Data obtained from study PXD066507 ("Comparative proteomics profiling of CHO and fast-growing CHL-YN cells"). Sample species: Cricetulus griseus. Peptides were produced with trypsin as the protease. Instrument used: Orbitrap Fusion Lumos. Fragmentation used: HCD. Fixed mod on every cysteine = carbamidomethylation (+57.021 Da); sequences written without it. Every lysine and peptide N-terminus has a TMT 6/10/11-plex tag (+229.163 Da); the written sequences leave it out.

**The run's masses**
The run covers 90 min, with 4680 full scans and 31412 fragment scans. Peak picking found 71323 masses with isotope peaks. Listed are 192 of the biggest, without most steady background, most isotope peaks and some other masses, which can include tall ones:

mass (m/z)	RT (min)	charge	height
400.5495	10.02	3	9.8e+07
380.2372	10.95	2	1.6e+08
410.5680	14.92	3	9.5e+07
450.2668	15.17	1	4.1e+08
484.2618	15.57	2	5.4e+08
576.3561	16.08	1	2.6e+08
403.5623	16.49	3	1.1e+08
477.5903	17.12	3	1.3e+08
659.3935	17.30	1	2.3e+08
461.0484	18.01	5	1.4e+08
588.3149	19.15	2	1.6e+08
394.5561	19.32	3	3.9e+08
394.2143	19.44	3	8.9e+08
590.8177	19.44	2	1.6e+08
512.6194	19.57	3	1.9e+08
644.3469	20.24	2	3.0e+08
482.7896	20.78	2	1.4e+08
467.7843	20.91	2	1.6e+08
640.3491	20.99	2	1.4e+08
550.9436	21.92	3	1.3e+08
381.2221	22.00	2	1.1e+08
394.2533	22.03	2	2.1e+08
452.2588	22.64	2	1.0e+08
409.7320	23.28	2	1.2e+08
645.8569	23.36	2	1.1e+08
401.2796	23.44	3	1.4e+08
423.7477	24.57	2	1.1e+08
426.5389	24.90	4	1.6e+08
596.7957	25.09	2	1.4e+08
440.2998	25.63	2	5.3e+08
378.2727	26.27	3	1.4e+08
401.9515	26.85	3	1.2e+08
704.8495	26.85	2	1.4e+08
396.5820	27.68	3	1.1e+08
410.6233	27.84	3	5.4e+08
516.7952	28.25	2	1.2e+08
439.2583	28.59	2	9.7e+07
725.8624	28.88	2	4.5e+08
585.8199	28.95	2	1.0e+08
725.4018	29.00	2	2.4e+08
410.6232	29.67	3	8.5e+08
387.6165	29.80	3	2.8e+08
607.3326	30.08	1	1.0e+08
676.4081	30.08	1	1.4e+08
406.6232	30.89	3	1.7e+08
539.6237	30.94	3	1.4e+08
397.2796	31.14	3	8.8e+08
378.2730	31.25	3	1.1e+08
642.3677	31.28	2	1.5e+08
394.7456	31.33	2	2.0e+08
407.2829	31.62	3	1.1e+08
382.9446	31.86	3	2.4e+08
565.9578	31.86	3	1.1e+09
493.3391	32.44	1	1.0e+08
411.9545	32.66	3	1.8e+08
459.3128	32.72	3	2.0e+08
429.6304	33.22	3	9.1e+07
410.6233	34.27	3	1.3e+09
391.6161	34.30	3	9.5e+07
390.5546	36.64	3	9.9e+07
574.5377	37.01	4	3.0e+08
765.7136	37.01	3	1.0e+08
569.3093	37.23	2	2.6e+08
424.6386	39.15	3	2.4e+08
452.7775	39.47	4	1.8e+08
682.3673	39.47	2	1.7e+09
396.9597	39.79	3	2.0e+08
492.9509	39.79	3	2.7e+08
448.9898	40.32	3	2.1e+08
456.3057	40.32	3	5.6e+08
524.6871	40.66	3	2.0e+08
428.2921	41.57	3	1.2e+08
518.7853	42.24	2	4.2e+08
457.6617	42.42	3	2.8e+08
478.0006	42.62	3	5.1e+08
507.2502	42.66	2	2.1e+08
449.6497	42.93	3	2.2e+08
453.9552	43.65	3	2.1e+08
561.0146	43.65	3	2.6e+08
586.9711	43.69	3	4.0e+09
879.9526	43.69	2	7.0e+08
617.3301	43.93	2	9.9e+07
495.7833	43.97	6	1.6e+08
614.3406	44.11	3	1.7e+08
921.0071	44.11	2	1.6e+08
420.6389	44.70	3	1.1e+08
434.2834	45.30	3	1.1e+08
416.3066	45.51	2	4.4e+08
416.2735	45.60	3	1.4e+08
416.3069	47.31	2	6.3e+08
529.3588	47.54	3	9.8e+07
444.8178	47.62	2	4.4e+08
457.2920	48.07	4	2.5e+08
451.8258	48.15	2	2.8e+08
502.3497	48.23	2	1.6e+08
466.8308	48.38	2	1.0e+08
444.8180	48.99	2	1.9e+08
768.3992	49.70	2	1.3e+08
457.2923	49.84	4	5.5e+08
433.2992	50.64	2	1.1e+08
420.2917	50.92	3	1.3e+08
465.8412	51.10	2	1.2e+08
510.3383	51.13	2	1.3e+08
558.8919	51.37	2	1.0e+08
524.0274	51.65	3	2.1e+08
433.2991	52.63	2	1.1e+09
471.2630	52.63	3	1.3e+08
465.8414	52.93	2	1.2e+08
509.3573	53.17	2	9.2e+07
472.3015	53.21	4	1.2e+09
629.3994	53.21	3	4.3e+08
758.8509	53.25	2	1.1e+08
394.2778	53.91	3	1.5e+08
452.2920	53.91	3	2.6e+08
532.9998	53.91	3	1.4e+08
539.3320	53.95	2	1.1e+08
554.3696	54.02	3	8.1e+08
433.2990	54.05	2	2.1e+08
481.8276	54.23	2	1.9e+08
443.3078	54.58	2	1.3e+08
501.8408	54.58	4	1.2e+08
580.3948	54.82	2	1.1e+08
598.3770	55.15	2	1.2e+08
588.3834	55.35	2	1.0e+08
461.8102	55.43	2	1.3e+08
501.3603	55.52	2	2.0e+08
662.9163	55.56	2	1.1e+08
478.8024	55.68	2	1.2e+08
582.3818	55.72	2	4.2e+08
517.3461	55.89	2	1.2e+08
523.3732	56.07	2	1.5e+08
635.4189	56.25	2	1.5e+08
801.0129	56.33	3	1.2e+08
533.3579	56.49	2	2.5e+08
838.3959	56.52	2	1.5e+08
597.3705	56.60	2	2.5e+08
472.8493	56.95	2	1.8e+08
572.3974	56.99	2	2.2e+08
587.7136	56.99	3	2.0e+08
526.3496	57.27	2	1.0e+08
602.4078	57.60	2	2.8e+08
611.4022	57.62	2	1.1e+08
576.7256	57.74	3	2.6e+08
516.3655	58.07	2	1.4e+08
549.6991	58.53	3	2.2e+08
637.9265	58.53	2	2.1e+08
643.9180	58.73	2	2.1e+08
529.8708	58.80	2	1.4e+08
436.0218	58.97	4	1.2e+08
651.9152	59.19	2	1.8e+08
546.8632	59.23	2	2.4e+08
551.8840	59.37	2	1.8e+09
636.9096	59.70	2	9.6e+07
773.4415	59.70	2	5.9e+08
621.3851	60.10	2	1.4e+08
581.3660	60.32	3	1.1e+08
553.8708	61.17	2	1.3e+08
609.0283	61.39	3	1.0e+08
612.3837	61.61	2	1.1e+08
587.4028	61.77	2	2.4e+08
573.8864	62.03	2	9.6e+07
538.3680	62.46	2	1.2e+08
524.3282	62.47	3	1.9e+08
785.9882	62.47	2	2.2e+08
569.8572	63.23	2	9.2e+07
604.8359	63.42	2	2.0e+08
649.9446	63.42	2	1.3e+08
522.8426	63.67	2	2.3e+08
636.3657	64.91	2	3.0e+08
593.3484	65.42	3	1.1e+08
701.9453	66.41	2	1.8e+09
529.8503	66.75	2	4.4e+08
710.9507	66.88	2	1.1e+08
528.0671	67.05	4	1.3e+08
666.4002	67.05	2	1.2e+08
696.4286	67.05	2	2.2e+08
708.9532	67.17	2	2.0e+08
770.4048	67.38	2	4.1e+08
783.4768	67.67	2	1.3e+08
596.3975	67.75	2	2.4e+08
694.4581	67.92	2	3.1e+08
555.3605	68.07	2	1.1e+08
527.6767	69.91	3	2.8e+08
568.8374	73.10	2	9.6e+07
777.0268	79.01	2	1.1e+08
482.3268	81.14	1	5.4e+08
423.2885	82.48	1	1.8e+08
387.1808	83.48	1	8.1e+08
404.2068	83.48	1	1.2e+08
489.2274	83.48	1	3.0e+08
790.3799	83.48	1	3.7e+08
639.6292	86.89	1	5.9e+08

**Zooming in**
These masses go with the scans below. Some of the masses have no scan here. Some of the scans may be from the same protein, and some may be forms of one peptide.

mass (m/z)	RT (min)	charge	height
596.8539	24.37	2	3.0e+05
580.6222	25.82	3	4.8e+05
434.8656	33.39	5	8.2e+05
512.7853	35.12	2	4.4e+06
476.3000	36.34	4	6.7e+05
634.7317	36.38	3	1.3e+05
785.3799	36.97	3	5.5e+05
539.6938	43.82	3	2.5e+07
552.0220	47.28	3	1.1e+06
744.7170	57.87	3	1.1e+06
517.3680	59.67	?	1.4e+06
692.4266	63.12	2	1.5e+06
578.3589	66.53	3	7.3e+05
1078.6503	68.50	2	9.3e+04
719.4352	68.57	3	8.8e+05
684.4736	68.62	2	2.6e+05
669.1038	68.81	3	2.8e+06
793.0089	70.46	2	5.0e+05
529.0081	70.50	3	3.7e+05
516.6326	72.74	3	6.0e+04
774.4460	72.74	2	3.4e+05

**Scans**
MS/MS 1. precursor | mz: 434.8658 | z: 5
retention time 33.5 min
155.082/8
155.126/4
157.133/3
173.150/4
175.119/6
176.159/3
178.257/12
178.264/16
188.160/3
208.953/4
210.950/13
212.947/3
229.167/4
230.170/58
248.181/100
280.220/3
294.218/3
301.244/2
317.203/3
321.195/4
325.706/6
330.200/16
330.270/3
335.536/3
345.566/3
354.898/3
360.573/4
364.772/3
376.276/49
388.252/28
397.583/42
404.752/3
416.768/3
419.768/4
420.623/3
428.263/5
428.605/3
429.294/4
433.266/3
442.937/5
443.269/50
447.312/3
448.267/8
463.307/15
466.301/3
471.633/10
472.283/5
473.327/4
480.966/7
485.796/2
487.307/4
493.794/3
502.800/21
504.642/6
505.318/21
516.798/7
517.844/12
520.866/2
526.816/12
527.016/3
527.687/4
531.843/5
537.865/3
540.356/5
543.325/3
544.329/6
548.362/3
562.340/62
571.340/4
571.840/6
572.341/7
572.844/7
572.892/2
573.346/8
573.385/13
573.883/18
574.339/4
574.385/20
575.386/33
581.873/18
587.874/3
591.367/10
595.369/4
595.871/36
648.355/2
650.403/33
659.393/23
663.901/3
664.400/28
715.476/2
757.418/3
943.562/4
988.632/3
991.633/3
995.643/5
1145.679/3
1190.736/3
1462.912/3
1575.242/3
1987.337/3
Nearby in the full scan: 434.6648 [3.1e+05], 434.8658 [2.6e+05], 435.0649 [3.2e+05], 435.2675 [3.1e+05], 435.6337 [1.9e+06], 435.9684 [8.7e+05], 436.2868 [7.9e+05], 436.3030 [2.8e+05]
Proposed peptide: no peptide assigned

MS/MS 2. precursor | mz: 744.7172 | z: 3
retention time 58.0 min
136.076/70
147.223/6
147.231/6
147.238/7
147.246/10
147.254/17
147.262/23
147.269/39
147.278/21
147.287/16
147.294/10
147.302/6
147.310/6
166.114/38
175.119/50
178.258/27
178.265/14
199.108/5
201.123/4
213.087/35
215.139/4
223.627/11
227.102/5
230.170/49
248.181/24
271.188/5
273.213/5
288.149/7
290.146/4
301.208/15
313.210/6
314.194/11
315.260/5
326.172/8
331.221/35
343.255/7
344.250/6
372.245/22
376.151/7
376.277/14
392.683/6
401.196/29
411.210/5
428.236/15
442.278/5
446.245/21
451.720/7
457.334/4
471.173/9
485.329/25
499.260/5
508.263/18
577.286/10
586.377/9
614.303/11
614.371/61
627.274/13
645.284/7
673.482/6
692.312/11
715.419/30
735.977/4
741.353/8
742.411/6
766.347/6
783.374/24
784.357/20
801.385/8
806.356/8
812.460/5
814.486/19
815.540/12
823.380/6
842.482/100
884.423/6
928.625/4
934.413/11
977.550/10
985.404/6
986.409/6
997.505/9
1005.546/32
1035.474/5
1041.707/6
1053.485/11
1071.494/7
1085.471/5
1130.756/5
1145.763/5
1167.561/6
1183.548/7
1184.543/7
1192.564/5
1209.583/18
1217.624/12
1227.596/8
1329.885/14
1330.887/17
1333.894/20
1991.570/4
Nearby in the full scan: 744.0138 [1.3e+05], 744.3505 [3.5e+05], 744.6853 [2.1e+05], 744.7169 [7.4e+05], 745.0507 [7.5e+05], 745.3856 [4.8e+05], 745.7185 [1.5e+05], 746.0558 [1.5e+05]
Proposed peptide: AALEEVYPDLTPEEN(deam)RR
P(correct): 99%
Next best: n/a
From: 5'-3' exoribonuclease (Xrn2, A0A9J7JRX3)
Fragment assignments: 175.119 = y1, 331.221 = y2, 166.114 = y2^2, 446.245 = y3, 223.627 = y3^2, 288.149 = y4^2, 801.385 = y6, 401.196 = y6^2, 451.720 = y7^2, 508.263 = y8^2, 1227.596 = y10, 614.303 = y10^2, 301.208 = b1, 372.245 = b2, 485.329 = b3, 614.371 = b4, 842.482 = b6, 1005.546 = b7, 1217.624 = b9, 313.210 = y2-H2O, 314.194 = y2-NH3, 428.236 = y3-H2O, 783.374 = y6-H2O, 784.357 = y6-NH3, 392.683 = y6-NH3^2, 884.423 = y7-H2O, 997.505 = y8-H2O, 499.260 = y8-H2O^2, 1209.583 = y10-H2O, 273.213 = a1, 344.250 = a2, 457.334 = a3, 586.377 = a4, 814.486 = a6, 977.550 = a7, 199.108 = internal TP, 213.087 = internal PD, 215.139 = internal LT, 227.102 = internal PE, 326.172 = internal PDL, 376.151 = internal YPD, 471.173 = internal PEEN(deam), 627.274 = internal PEEN(deam)R, 136.076 = Imm-Y, 230.170 = whole tag

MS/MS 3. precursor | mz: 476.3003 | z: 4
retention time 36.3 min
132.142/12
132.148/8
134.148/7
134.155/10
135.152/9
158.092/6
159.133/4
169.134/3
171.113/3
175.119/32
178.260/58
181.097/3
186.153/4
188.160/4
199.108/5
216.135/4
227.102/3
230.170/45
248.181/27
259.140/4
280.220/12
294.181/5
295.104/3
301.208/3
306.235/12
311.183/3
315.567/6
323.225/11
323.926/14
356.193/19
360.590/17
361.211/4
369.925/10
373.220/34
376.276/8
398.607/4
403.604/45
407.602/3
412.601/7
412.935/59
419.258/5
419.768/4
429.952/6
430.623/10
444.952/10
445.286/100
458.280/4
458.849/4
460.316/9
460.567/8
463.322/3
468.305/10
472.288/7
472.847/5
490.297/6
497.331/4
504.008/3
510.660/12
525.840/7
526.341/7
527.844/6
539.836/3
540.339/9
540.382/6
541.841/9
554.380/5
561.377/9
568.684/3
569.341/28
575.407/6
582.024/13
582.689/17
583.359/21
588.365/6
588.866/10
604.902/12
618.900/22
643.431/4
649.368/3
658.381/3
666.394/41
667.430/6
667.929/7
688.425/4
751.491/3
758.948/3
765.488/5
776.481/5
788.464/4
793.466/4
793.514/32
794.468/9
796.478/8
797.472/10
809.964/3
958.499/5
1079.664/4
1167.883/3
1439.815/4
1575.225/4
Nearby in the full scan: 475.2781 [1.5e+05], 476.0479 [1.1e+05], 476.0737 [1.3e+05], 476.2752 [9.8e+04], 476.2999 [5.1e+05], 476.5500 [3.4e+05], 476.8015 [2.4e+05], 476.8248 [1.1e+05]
Proposed peptide: KKYEPPVPTR
P(correct): 99%
Next best: n/a
From: 26S proteasome regulatory subunit 4 (Psmc1, A0A3L7HI87)
Fragment assignments: 175.119 = y1, 373.220 = y3, 472.288 = y4, 569.341 = y5, 666.394 = y6, 958.499 = y8, 658.381 = y9^2, 472.847 = b2^2, 315.567 = b2^3, 554.380 = b3^2, 369.925 = b3^3, 618.900 = b4^2, 412.935 = b4^3, 667.430 = b5^2, 445.286 = b5^3, 765.488 = b7^2, 510.660 = b7^3, 158.092 = y1-NH3, 259.140 = y2-NH3, 356.193 = y3-NH3, 649.368 = y6-NH3, 294.181 = internal PPV, 230.170 = whole tag, 667.929 = b5^2 isotope

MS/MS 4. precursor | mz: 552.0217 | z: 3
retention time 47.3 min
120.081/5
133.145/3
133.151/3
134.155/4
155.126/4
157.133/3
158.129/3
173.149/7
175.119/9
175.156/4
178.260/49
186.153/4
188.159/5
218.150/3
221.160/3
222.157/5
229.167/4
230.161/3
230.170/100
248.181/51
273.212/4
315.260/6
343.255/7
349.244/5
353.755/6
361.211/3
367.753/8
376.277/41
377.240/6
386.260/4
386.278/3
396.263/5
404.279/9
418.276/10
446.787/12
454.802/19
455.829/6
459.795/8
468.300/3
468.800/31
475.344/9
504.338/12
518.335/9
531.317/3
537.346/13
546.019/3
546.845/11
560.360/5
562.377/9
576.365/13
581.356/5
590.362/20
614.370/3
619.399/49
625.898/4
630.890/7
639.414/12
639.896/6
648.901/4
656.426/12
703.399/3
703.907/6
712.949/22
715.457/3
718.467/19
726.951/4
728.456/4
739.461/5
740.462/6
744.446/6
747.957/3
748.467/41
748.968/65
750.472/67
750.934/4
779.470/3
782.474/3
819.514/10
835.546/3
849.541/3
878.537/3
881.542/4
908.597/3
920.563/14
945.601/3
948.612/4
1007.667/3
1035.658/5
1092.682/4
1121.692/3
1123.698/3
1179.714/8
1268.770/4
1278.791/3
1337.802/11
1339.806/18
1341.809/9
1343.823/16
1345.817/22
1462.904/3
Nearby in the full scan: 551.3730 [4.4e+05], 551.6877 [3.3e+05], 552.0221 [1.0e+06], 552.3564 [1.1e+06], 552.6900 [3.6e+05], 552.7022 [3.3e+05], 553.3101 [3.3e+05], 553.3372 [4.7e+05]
Proposed peptide: FKTTVGSVK
P(correct): 99%
Next best: n/a
From: AP-1 complex subunit mu-1-like protein (H671_1g1642, A0A061IMF9)
Fragment assignments: 376.277 = y1, 475.344 = y2, 562.377 = y3, 619.399 = y4, 718.467 = y5, 819.514 = y6, 920.563 = y7, 639.414 = y8^2, 377.240 = b1, 367.753 = b2^2, 835.546 = b3, 418.276 = b3^2, 468.800 = b4^2, 1035.658 = b5, 518.335 = b5^2, 1092.682 = b6, 546.845 = b6^2, 1179.714 = b7, 590.362 = b7^2, 1278.791 = b8, 639.896 = b8^2, 459.795 = b4-H2O^2, 581.356 = b7-H2O^2, 630.890 = b8-H2O^2, 349.244 = a1, 1007.667 = a5, 546.019 = prec-H2O^3, 560.360 = internal KTT, 120.081 = Imm-F, 230.170 = whole tag

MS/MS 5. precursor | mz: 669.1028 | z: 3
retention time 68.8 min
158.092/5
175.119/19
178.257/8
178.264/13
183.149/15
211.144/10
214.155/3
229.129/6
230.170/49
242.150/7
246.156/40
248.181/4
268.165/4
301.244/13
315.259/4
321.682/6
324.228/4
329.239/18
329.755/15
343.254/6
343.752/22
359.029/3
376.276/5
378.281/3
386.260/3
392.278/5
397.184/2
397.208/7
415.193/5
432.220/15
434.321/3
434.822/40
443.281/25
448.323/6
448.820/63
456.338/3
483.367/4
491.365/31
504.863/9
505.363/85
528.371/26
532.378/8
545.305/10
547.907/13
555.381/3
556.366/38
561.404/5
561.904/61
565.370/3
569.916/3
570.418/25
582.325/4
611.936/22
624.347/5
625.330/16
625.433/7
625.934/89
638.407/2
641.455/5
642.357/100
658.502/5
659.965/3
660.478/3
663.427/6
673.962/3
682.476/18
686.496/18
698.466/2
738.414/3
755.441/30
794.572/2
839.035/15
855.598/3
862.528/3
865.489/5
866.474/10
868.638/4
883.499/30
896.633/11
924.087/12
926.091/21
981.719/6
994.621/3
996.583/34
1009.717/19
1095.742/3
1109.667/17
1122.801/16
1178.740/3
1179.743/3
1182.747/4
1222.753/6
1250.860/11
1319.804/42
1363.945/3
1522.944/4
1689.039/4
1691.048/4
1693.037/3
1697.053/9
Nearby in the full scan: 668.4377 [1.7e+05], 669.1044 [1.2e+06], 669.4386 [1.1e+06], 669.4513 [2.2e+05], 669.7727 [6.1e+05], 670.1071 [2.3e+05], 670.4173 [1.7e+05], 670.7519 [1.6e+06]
Proposed peptide: VKPLLLQLPIGEAR
P(correct): 99%
Next best: n/a
From: Ribosome-releasing factor 2, mitochondrial (Gfm2, A0A8C2MXE8)
Fragment assignments: 175.119 = y1, 246.156 = y2, 432.220 = y4, 545.305 = y5, 642.357 = y6, 321.682 = y6^2, 755.441 = y7, 883.499 = y8, 996.583 = y9, 1109.667 = y10, 1222.753 = y11, 1319.804 = y12, 839.035 = y13^2, 329.239 = b1, 686.496 = b2, 343.752 = b2^2, 392.278 = b3^2, 896.633 = b4, 448.820 = b4^2, 1009.717 = b5, 505.363 = b5^2, 1122.801 = b6, 561.904 = b6^2, 1250.860 = b7, 625.934 = b7^2, 1363.945 = b8, 682.476 = b8^2, 158.092 = y1-NH3, 229.129 = y2-NH3, 415.193 = y4-NH3, 624.347 = y6-H2O, 625.330 = y6-NH3, 738.414 = y7-NH3, 865.489 = y8-H2O, 866.474 = y8-NH3, 673.962 = b8-NH3^2, 301.244 = a1, 658.502 = a2, 868.638 = a4, 981.719 = a5, 663.427 = prec-NH3^3, 183.149 = internal PL-CO, 211.144 = internal PL, 214.155 = internal LQ-CO, 242.150 = internal LQ, 268.165 = internal PIG, 324.228 = internal PLL, 397.208 = internal PIGE, 565.370 = internal PLLLQ, 230.170 = whole tag

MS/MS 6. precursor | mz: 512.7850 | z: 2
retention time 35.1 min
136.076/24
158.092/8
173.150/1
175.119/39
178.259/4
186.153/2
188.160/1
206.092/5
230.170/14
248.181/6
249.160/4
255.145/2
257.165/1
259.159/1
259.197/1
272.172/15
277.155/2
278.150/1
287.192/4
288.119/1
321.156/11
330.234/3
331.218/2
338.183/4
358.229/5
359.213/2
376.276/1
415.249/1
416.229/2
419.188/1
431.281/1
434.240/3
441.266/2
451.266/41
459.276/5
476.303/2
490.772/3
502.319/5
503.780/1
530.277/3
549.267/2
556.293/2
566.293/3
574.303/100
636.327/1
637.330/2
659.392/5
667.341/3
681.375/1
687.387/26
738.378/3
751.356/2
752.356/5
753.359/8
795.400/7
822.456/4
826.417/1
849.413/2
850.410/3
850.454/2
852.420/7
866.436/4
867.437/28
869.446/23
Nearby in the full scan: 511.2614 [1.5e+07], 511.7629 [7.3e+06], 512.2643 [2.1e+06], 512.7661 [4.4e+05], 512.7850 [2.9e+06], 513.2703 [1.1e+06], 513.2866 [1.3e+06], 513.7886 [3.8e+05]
Proposed peptide: GATDLYR
P(correct): 99%
Next best: n/a
From: Heparan sulfate 2-O-sulfotransferase 1 (HS2ST1, A0A8C2LVE3)
Fragment assignments: 175.119 = y1, 338.183 = y2, 451.266 = y3, 566.293 = y4, 667.341 = y5, 738.378 = y6, 287.192 = b1, 358.229 = b2, 459.276 = b3, 574.303 = b4, 687.387 = b5, 850.454 = b6, 158.092 = y1-NH3, 321.156 = y2-NH3, 434.240 = y3-NH3, 549.267 = y4-NH3, 441.266 = b3-H2O, 556.293 = b4-H2O, 259.197 = a1, 330.234 = a2, 431.281 = a3, 659.392 = a5, 822.456 = a6, 503.780 = prec-H2O^2, 249.160 = internal LY-CO, 277.155 = internal LY, 288.119 = internal ATD, 136.076 = Imm-Y, 230.170 = whole tag

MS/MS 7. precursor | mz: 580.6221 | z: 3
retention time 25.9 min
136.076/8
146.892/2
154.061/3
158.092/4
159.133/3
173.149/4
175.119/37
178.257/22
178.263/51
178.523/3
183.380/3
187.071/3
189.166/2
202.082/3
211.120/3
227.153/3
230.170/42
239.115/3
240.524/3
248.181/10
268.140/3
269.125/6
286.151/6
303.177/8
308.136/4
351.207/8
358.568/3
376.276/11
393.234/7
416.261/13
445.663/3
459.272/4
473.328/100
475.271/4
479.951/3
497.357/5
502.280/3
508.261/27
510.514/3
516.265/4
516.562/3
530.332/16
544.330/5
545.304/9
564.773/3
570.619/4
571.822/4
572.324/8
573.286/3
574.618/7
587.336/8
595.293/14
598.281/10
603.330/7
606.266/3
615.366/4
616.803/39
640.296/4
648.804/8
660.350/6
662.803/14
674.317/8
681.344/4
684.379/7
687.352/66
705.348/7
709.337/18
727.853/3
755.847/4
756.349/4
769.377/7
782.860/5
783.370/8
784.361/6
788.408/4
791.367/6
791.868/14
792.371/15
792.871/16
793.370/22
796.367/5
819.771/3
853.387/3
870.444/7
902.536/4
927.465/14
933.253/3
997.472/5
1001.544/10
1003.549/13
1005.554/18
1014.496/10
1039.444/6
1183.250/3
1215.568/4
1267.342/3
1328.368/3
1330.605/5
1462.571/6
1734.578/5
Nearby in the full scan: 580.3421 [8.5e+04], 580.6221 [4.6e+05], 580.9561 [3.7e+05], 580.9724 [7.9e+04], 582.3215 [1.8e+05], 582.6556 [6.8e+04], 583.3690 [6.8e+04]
Proposed peptide: YDSNSGGEREIQR
P(correct): 99%
Next best: n/a
From: 26S proteasome regulatory subunit 4 (Psmc1, A0A3L7HI87)
Fragment assignments: 175.119 = y1, 303.177 = y2, 416.261 = y3, 545.304 = y4, 351.207 = y5^2, 516.265 = y9^2, 573.286 = y10^2, 616.803 = y11^2, 674.317 = y12^2, 393.234 = b1, 508.261 = b2, 595.293 = b3, 709.337 = b4, 796.367 = b5, 853.387 = b6, 1039.444 = b8, 598.281 = b9^2, 662.803 = b10^2, 783.370 = b12^2, 158.092 = y1-NH3, 286.151 = y2-NH3, 684.379 = y5-NH3, 870.444 = y7-NH3, 927.465 = y8-NH3, 1014.496 = y9-NH3, 564.773 = y10-NH3^2, 1215.568 = y11-NH3, 1330.605 = y12-NH3, 681.344 = a4, 574.618 = prec-H2O^3, 202.082 = internal SGG, 136.076 = Imm-Y, 230.170 = whole tag

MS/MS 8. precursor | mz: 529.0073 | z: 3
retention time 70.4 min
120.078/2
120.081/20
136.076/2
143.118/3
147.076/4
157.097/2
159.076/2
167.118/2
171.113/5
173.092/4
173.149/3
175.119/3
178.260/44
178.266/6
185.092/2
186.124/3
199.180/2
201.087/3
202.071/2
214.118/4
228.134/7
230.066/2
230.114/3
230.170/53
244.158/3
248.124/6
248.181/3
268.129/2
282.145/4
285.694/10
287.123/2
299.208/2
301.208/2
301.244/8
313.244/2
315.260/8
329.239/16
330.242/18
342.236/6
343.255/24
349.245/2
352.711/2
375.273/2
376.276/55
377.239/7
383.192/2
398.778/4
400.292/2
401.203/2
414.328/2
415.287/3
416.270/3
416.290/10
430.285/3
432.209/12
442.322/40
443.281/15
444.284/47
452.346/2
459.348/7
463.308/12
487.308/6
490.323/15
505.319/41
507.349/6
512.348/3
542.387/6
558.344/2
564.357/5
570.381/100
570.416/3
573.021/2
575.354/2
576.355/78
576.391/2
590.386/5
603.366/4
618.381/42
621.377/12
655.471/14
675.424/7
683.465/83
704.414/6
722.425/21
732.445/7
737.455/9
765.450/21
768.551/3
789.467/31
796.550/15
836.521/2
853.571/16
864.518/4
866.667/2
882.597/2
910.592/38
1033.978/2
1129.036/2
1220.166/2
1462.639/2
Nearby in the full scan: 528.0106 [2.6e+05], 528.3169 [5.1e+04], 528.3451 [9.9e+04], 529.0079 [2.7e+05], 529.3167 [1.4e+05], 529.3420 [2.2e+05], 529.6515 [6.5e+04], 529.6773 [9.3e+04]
Proposed peptide: LVQLLGGVAEK
P(correct): 99%
Next best: n/a
From: Phosphatidylinositol 4-phosphate 3-kinase C2 domain-containing subunit alpha (Pik3c2a, A0A8C2LR00)
Fragment assignments: 376.276 = y1, 505.319 = y2, 576.355 = y3, 675.424 = y4, 732.445 = y5, 789.467 = y6, 343.255 = b1, 442.322 = b2, 570.381 = b3, 683.465 = b4, 796.550 = b5, 853.571 = b6, 910.592 = b7, 487.308 = y2-H2O, 244.158 = y2-H2O^2, 558.344 = y3-H2O, 315.260 = a1, 414.328 = a2, 542.387 = a3, 655.471 = a4, 768.551 = a5, 882.597 = a7, 143.118 = internal LG-CO, 157.097 = internal GV, 171.113 = internal LG, 173.092 = internal AE-CO, 201.087 = internal AE, 214.118 = internal GGV, 228.134 = internal VQ, 230.170 = whole tag

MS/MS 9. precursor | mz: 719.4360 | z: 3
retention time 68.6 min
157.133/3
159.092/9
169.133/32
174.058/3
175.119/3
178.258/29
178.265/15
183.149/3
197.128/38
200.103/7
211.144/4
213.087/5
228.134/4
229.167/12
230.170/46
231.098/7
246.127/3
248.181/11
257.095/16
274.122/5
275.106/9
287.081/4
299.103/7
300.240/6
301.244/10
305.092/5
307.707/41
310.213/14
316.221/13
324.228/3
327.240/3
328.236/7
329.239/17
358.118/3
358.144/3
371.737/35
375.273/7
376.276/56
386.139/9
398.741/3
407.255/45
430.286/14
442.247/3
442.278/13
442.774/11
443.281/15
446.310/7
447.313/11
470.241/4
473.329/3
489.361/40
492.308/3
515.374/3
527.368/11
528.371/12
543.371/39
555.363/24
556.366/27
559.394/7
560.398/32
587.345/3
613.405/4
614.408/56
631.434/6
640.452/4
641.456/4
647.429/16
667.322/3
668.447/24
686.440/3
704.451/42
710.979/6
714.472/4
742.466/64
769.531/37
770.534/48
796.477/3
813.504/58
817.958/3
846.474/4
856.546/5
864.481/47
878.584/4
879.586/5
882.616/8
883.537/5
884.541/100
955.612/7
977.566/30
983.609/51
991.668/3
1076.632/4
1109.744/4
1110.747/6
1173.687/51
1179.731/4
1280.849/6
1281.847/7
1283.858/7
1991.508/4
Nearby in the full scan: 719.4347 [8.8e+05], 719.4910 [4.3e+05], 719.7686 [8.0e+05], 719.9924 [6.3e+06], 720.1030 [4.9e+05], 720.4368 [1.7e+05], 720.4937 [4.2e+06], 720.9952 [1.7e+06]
Proposed peptide: VTLAQAAVPVLCGSALK
P(correct): 99%
Next best: n/a
From: Ribosome-releasing factor 2, mitochondrial (Gfm2, A0A8C2MXE8)
Fragment assignments: 376.276 = y1, 489.361 = y2, 560.398 = y3, 647.429 = y4, 704.451 = y5, 864.481 = y6, 977.566 = y7, 1076.632 = y8, 1173.687 = y9, 587.345 = y9^2, 329.239 = b1, 430.286 = b2, 543.371 = b3, 614.408 = b4, 742.466 = b5, 813.504 = b6, 884.541 = b7, 983.609 = b8, 1179.731 = b10, 686.440 = y5-H2O, 846.474 = y6-H2O, 796.477 = b6-NH3, 301.244 = a1, 515.374 = a3, 714.472 = a5, 856.546 = a7, 955.612 = a8, 169.133 = internal VP-CO, 197.128 = internal VP, 200.103 = internal AQ, 246.127 = internal LC-CO, 274.122 = internal LC, 287.081 = internal CGS-H2O, 305.092 = internal CGS, 310.213 = internal PVL, 470.241 = internal PVLC, 230.170 = whole tag

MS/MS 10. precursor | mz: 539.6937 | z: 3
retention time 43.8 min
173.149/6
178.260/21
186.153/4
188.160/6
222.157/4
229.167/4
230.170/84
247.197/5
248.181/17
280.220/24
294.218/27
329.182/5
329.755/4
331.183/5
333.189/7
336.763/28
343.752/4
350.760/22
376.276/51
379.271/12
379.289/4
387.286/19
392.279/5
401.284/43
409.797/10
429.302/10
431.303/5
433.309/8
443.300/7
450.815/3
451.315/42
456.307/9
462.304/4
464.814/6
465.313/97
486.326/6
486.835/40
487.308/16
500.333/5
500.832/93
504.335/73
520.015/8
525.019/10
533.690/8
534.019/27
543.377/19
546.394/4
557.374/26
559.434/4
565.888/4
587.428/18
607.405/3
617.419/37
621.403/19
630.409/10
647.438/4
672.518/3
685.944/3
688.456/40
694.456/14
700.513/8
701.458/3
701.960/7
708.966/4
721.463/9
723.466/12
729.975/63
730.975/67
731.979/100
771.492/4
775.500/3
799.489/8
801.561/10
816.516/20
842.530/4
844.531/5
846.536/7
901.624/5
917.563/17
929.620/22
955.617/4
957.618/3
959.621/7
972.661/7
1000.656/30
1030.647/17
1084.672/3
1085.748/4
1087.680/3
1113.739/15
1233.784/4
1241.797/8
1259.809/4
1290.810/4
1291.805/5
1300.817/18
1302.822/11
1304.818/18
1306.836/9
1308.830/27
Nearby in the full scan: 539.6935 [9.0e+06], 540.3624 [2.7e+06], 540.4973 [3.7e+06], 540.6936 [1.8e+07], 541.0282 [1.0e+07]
Proposed peptide: KLTQAIQK
P(correct): 99%
Next best: n/a
From: Small ribosomal subunit protein mS40 (I79_013161, G3HQQ6)
Fragment assignments: 376.276 = y1, 504.335 = y2, 617.419 = y3, 688.456 = y4, 816.516 = y5, 917.563 = y6, 1030.647 = y7, 587.428 = b1, 294.218 = b1^2, 700.513 = b2, 350.760 = b2^2, 801.561 = b3, 401.284 = b3^2, 929.620 = b4, 465.313 = b4^2, 1000.656 = b5, 500.832 = b5^2, 1113.739 = b6, 557.374 = b6^2, 1241.797 = b7, 621.403 = b7^2, 486.326 = y2-H2O, 487.308 = y2-NH3, 799.489 = y5-NH3, 392.279 = b3-H2O^2, 456.307 = b4-H2O^2, 559.434 = a1, 672.518 = a2, 901.624 = a4, 972.661 = a5, 1085.748 = a6, 533.690 = prec-H2O^3, 534.019 = prec-NH3^3, 230.170 = whole tag

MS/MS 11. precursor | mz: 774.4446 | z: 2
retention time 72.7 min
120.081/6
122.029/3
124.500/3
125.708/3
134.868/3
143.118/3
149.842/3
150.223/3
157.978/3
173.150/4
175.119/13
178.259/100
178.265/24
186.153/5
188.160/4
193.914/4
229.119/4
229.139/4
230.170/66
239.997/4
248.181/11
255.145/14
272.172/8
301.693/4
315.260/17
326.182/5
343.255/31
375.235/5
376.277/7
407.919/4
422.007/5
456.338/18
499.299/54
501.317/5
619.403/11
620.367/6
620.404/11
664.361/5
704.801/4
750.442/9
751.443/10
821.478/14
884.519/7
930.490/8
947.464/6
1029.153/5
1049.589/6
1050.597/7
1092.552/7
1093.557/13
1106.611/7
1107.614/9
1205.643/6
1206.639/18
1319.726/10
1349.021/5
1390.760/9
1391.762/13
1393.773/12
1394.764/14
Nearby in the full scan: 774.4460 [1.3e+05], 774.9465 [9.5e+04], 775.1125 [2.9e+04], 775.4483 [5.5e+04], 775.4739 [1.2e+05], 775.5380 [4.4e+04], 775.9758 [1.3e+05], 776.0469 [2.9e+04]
Proposed peptide: LLYMAIDGVAPR
P(correct): 99%
Next best: n/a
From: 5'-3' exoribonuclease (Xrn2, A0A9J7JRX3)
Fragment assignments: 175.119 = y1, 272.172 = y2, 499.299 = y5, 1092.552 = y10, 1205.643 = y11, 343.255 = b1, 456.338 = b2, 619.403 = b3, 750.442 = b4, 821.478 = b5, 1049.589 = b7, 1106.611 = b8, 255.145 = y2-NH3, 326.182 = y3-NH3, 315.260 = a1, 230.170 = whole tag, 1050.597 = b7 isotope, 1107.614 = b8 isotope

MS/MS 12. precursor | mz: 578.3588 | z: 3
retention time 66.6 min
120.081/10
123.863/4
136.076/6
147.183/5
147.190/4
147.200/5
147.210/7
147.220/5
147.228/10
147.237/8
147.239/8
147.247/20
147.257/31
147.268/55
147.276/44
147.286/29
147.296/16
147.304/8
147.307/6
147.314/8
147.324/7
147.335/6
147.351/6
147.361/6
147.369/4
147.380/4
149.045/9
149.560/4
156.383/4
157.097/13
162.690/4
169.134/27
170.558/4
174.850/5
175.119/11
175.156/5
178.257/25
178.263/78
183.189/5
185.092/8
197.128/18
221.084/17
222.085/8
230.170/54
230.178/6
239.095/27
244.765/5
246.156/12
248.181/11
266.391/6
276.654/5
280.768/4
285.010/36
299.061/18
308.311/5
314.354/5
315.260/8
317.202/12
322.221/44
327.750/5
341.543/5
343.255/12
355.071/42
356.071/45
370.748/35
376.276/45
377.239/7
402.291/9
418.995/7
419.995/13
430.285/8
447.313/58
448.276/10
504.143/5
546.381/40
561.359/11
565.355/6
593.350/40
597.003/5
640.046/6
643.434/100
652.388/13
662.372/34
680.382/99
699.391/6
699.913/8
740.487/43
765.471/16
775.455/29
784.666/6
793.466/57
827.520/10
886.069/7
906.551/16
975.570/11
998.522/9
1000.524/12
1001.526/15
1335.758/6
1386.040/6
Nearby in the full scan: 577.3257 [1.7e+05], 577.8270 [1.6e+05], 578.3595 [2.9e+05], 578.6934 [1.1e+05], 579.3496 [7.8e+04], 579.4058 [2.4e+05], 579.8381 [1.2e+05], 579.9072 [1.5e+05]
Proposed peptide: SLYSIISPPVAK
P(correct): 99%
Next best: n/a
From: Ribosome-releasing factor 2, mitochondrial (Gfm2, A0A8C2MXE8)
Fragment assignments: 376.276 = y1, 447.313 = y2, 546.381 = y3, 643.434 = y4, 322.221 = y4^2, 740.487 = y5, 370.748 = y5^2, 827.520 = y6, 317.202 = b1, 430.285 = b2, 593.350 = b3, 680.382 = b4, 793.466 = b5, 906.551 = b6, 662.372 = b4-H2O, 775.455 = b5-H2O, 975.570 = b7-H2O, 402.291 = a2, 565.355 = a3, 652.388 = a4, 765.471 = a5, 157.097 = internal SP-CO, 169.134 = internal PV-CO, 185.092 = internal SP, 197.128 = internal PV, 136.076 = Imm-Y, 230.170 = whole tag

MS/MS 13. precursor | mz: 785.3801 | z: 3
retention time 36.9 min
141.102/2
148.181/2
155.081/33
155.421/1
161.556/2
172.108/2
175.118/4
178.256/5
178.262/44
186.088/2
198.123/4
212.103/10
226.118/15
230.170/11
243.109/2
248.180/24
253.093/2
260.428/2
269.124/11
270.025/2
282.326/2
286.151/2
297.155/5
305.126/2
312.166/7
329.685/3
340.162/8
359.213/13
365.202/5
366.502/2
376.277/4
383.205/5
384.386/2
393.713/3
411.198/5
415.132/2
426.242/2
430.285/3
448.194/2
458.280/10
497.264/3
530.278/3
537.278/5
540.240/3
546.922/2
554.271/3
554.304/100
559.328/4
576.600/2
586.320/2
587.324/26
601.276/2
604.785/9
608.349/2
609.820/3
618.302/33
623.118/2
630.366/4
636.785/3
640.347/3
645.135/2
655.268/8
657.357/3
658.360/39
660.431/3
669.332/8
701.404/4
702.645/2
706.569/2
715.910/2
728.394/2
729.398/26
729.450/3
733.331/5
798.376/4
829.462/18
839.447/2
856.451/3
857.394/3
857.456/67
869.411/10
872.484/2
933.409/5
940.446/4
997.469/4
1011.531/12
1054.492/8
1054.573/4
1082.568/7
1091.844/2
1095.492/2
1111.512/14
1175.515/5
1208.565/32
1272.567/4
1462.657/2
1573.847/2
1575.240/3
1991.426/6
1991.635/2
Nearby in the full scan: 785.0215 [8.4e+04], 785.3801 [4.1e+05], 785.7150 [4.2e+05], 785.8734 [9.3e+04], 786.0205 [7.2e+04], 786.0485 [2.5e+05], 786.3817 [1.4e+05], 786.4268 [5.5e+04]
Proposed peptide: EVEAAGAPGAPGGGAAEDPAQM(ox)R
P(correct): 99%
Next best: n/a
From: Metadherin (Mtdh, A0A8C2QFL3)
Fragment assignments: 175.118 = y1, 618.302 = y5, 733.331 = y6, 933.409 = y8, 1175.515 = y12, 1272.567 = y13, 636.785 = y13^2, 359.213 = b1, 458.280 = b2, 587.324 = b3, 658.360 = b4, 729.398 = b5, 857.456 = b7, 1011.531 = b9, 1082.568 = b10, 305.126 = y2-NH3, 554.304 = y5-CH4SO, 601.276 = y5-NH3, 669.332 = y6-CH4SO, 798.376 = y7-CH4SO, 869.411 = y8-CH4SO, 940.446 = y9-CH4SO, 997.469 = y10-CH4SO, 1054.492 = y11-CH4SO, 1111.512 = y12-CH4SO, 1208.565 = y13-CH4SO, 604.785 = y13-CH4SO^2, 640.347 = b4-H2O, 839.447 = b7-H2O, 430.285 = a2, 559.328 = a3, 630.366 = a4, 701.404 = a5, 829.462 = a7, 1054.573 = a10, 186.088 = internal GGA, 212.103 = internal PGG, 226.118 = internal GAP, 243.109 = internal GGGA, 269.124 = internal PGGG, 297.155 = internal PAQ, 340.162 = internal PGGGA, 411.198 = internal PGGGAA, 230.170 = whole tag

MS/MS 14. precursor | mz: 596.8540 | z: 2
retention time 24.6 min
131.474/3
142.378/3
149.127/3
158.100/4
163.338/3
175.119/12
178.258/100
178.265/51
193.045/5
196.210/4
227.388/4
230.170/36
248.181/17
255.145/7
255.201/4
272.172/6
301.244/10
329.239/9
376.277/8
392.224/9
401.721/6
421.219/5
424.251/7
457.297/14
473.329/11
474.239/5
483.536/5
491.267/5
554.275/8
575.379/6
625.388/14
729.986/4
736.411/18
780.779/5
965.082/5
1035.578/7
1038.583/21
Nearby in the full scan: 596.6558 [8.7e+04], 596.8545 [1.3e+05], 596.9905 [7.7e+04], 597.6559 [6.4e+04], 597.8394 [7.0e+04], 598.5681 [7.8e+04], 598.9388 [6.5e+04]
Proposed peptide: VQPAPAQPR
P(correct): 98%
Next best: n/a
From: hypoxia-inducible factor-proline dioxygenase (Egln1, A0A8C2LRG3)
Fragment assignments: 175.119 = y1, 272.172 = y2, 736.411 = y7, 329.239 = b1, 457.297 = b2, 625.388 = b4, 255.145 = y2-NH3, 301.244 = a1, 230.170 = whole tag

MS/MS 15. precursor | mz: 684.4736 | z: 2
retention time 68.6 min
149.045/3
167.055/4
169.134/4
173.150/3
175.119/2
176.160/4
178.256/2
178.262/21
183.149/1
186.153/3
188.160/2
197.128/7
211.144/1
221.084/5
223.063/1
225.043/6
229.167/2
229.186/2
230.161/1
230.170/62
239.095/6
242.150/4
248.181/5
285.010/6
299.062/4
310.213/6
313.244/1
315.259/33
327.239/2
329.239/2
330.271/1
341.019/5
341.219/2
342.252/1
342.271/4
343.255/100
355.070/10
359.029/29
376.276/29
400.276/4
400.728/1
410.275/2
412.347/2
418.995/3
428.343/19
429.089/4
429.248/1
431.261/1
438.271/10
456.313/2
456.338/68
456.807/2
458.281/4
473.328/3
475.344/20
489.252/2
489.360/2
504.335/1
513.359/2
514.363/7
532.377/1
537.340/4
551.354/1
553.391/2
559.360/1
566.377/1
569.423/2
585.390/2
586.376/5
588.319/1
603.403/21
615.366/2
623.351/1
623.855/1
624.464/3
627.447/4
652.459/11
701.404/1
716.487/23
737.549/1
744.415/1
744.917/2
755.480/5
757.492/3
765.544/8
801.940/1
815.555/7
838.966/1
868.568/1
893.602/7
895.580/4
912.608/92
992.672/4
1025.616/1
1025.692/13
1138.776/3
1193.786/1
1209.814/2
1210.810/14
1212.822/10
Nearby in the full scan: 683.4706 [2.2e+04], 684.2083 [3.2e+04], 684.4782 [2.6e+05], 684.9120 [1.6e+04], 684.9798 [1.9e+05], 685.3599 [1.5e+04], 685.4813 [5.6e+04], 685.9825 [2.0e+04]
Proposed peptide: LIPVLQVK
P(correct): 99%
Next best: n/a
From: KN motif and ankyrin repeat domain-containing protein 2 (Kank2, A0A8C2MPA3)
Fragment assignments: 376.276 = y1, 475.344 = y2, 603.403 = y3, 716.487 = y4, 815.555 = y5, 912.608 = y6, 456.807 = y6^2, 1025.692 = y7, 343.255 = b1, 456.338 = b2, 553.391 = b3, 652.459 = b4, 765.544 = b5, 893.602 = b6, 992.672 = b7, 585.390 = y3-H2O, 586.376 = y3-NH3, 895.580 = y6-NH3, 315.259 = a1, 428.343 = a2, 624.464 = a4, 737.549 = a5, 169.134 = internal PV-CO, 183.149 = internal IP-CO, 197.128 = internal PV, 211.144 = internal IP, 242.150 = internal LQ, 310.213 = internal IPV, 341.219 = internal VLQ, 438.271 = internal PVLQ, 537.340 = internal PVLQV, 230.170 = whole tag

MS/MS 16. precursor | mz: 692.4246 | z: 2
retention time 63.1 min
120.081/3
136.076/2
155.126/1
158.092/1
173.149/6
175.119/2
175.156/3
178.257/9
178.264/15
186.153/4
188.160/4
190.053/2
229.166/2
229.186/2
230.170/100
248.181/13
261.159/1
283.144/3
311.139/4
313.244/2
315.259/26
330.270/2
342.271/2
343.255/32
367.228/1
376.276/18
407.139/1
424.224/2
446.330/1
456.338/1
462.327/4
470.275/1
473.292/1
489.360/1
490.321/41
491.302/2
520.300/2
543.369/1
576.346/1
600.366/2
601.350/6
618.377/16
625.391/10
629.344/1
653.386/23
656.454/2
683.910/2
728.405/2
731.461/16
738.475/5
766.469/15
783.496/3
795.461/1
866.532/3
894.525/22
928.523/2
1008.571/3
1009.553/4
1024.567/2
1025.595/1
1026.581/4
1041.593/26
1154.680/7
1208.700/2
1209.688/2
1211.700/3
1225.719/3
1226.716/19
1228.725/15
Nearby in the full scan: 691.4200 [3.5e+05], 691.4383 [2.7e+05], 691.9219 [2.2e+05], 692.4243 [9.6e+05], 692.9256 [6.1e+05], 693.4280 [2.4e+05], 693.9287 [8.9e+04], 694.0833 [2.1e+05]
Proposed peptide: IFYLQNK
P(correct): 99%
Next best: n/a
From: Urea transporter 1 (LOC100773795, A0A8C2M5F8)
Fragment assignments: 376.276 = y1, 618.377 = y3, 731.461 = y4, 1041.593 = y6, 343.255 = b1, 490.321 = b2, 653.386 = b3, 766.469 = b4, 894.525 = b5, 1008.571 = b6, 473.292 = y2-NH3, 600.366 = y3-H2O, 601.350 = y3-NH3, 1024.567 = y6-NH3, 315.259 = a1, 462.327 = a2, 625.391 = a3, 738.475 = a4, 866.532 = a5, 683.910 = prec-NH3^2, 283.144 = internal FY-CO, 311.139 = internal FY, 424.224 = internal FYL, 120.081 = Imm-F, 136.076 = Imm-Y, 230.170 = whole tag
Further peaks fit a co-eluting peptide: LLSLPIQQSR (2+), giving 175.119 = y1, 456.338 = b2, 543.369 = b3, 656.454 = b4, 728.405 = y6, 928.523 = y8

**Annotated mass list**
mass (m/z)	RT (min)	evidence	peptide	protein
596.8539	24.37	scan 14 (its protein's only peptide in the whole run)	VQPAPAQPR	Egln1 (rests on one peptide)
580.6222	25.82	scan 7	YDSNSGGEREIQR	Psmc1
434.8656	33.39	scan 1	no label	-
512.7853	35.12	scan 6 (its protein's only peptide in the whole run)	GATDLYR	HS2ST1 (rests on one peptide)
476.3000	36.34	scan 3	KKYEPPVPTR	Psmc1
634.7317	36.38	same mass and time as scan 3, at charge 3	KKYEPPVPTR	Psmc1
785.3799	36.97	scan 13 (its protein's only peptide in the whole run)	EVEAAGAPGAPGGGAAEDPAQM(ox)R	Mtdh (rests on one peptide)
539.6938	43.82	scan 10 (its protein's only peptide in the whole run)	KLTQAIQK	Small ribosomal subunit protein mS40 (G3HQQ6) (rests on one peptide)
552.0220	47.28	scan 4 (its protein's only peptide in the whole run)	FKTTVGSVK	AP-1 complex subunit mu-1-like protein (A0A061IMF9) (rests on one peptide)
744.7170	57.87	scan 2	AALEEVYPDLTPEEN(deam)RR	Xrn2
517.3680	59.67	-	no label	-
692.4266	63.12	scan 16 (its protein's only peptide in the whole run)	IFYLQNK	Urea transporter 1 (A0A8C2M5F8) (rests on one peptide)
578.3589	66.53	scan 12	SLYSIISPPVAK	Gfm2
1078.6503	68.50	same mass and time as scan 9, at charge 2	VTLAQAAVPVLCGSALK	Gfm2
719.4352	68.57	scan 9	VTLAQAAVPVLCGSALK	Gfm2
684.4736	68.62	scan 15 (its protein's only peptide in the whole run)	LIPVLQVK	Kank2 (rests on one peptide)
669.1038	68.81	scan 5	VKPLLLQLPIGEAR	Gfm2
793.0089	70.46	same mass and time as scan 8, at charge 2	LVQLLGGVAEK	Pik3c2a
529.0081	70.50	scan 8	LVQLLGGVAEK	Pik3c2a
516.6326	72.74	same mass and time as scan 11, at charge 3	LLYMAIDGVAPR	Xrn2
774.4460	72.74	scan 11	LLYMAIDGVAPR	Xrn2

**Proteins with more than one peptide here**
- Scans 2 and 11: 2 peptides of 5'-3' exoribonuclease (Xrn2, A0A9J7JRX3). These scans cover residues 97-108 and 658-674 of its 948 residues.
- Scans 3 and 7: 2 peptides of 26S proteasome regulatory subunit 4 (Psmc1, A0A3L7HI87). These scans cover residues 23-32 and 295-307 of its 440 residues.
- Scans 5, 9 and 12: 3 peptides of Ribosome-releasing factor 2, mitochondrial (Gfm2, A0A8C2MXE8). These scans cover residues 58-69, 217-230 and 318-334 of its 779 residues.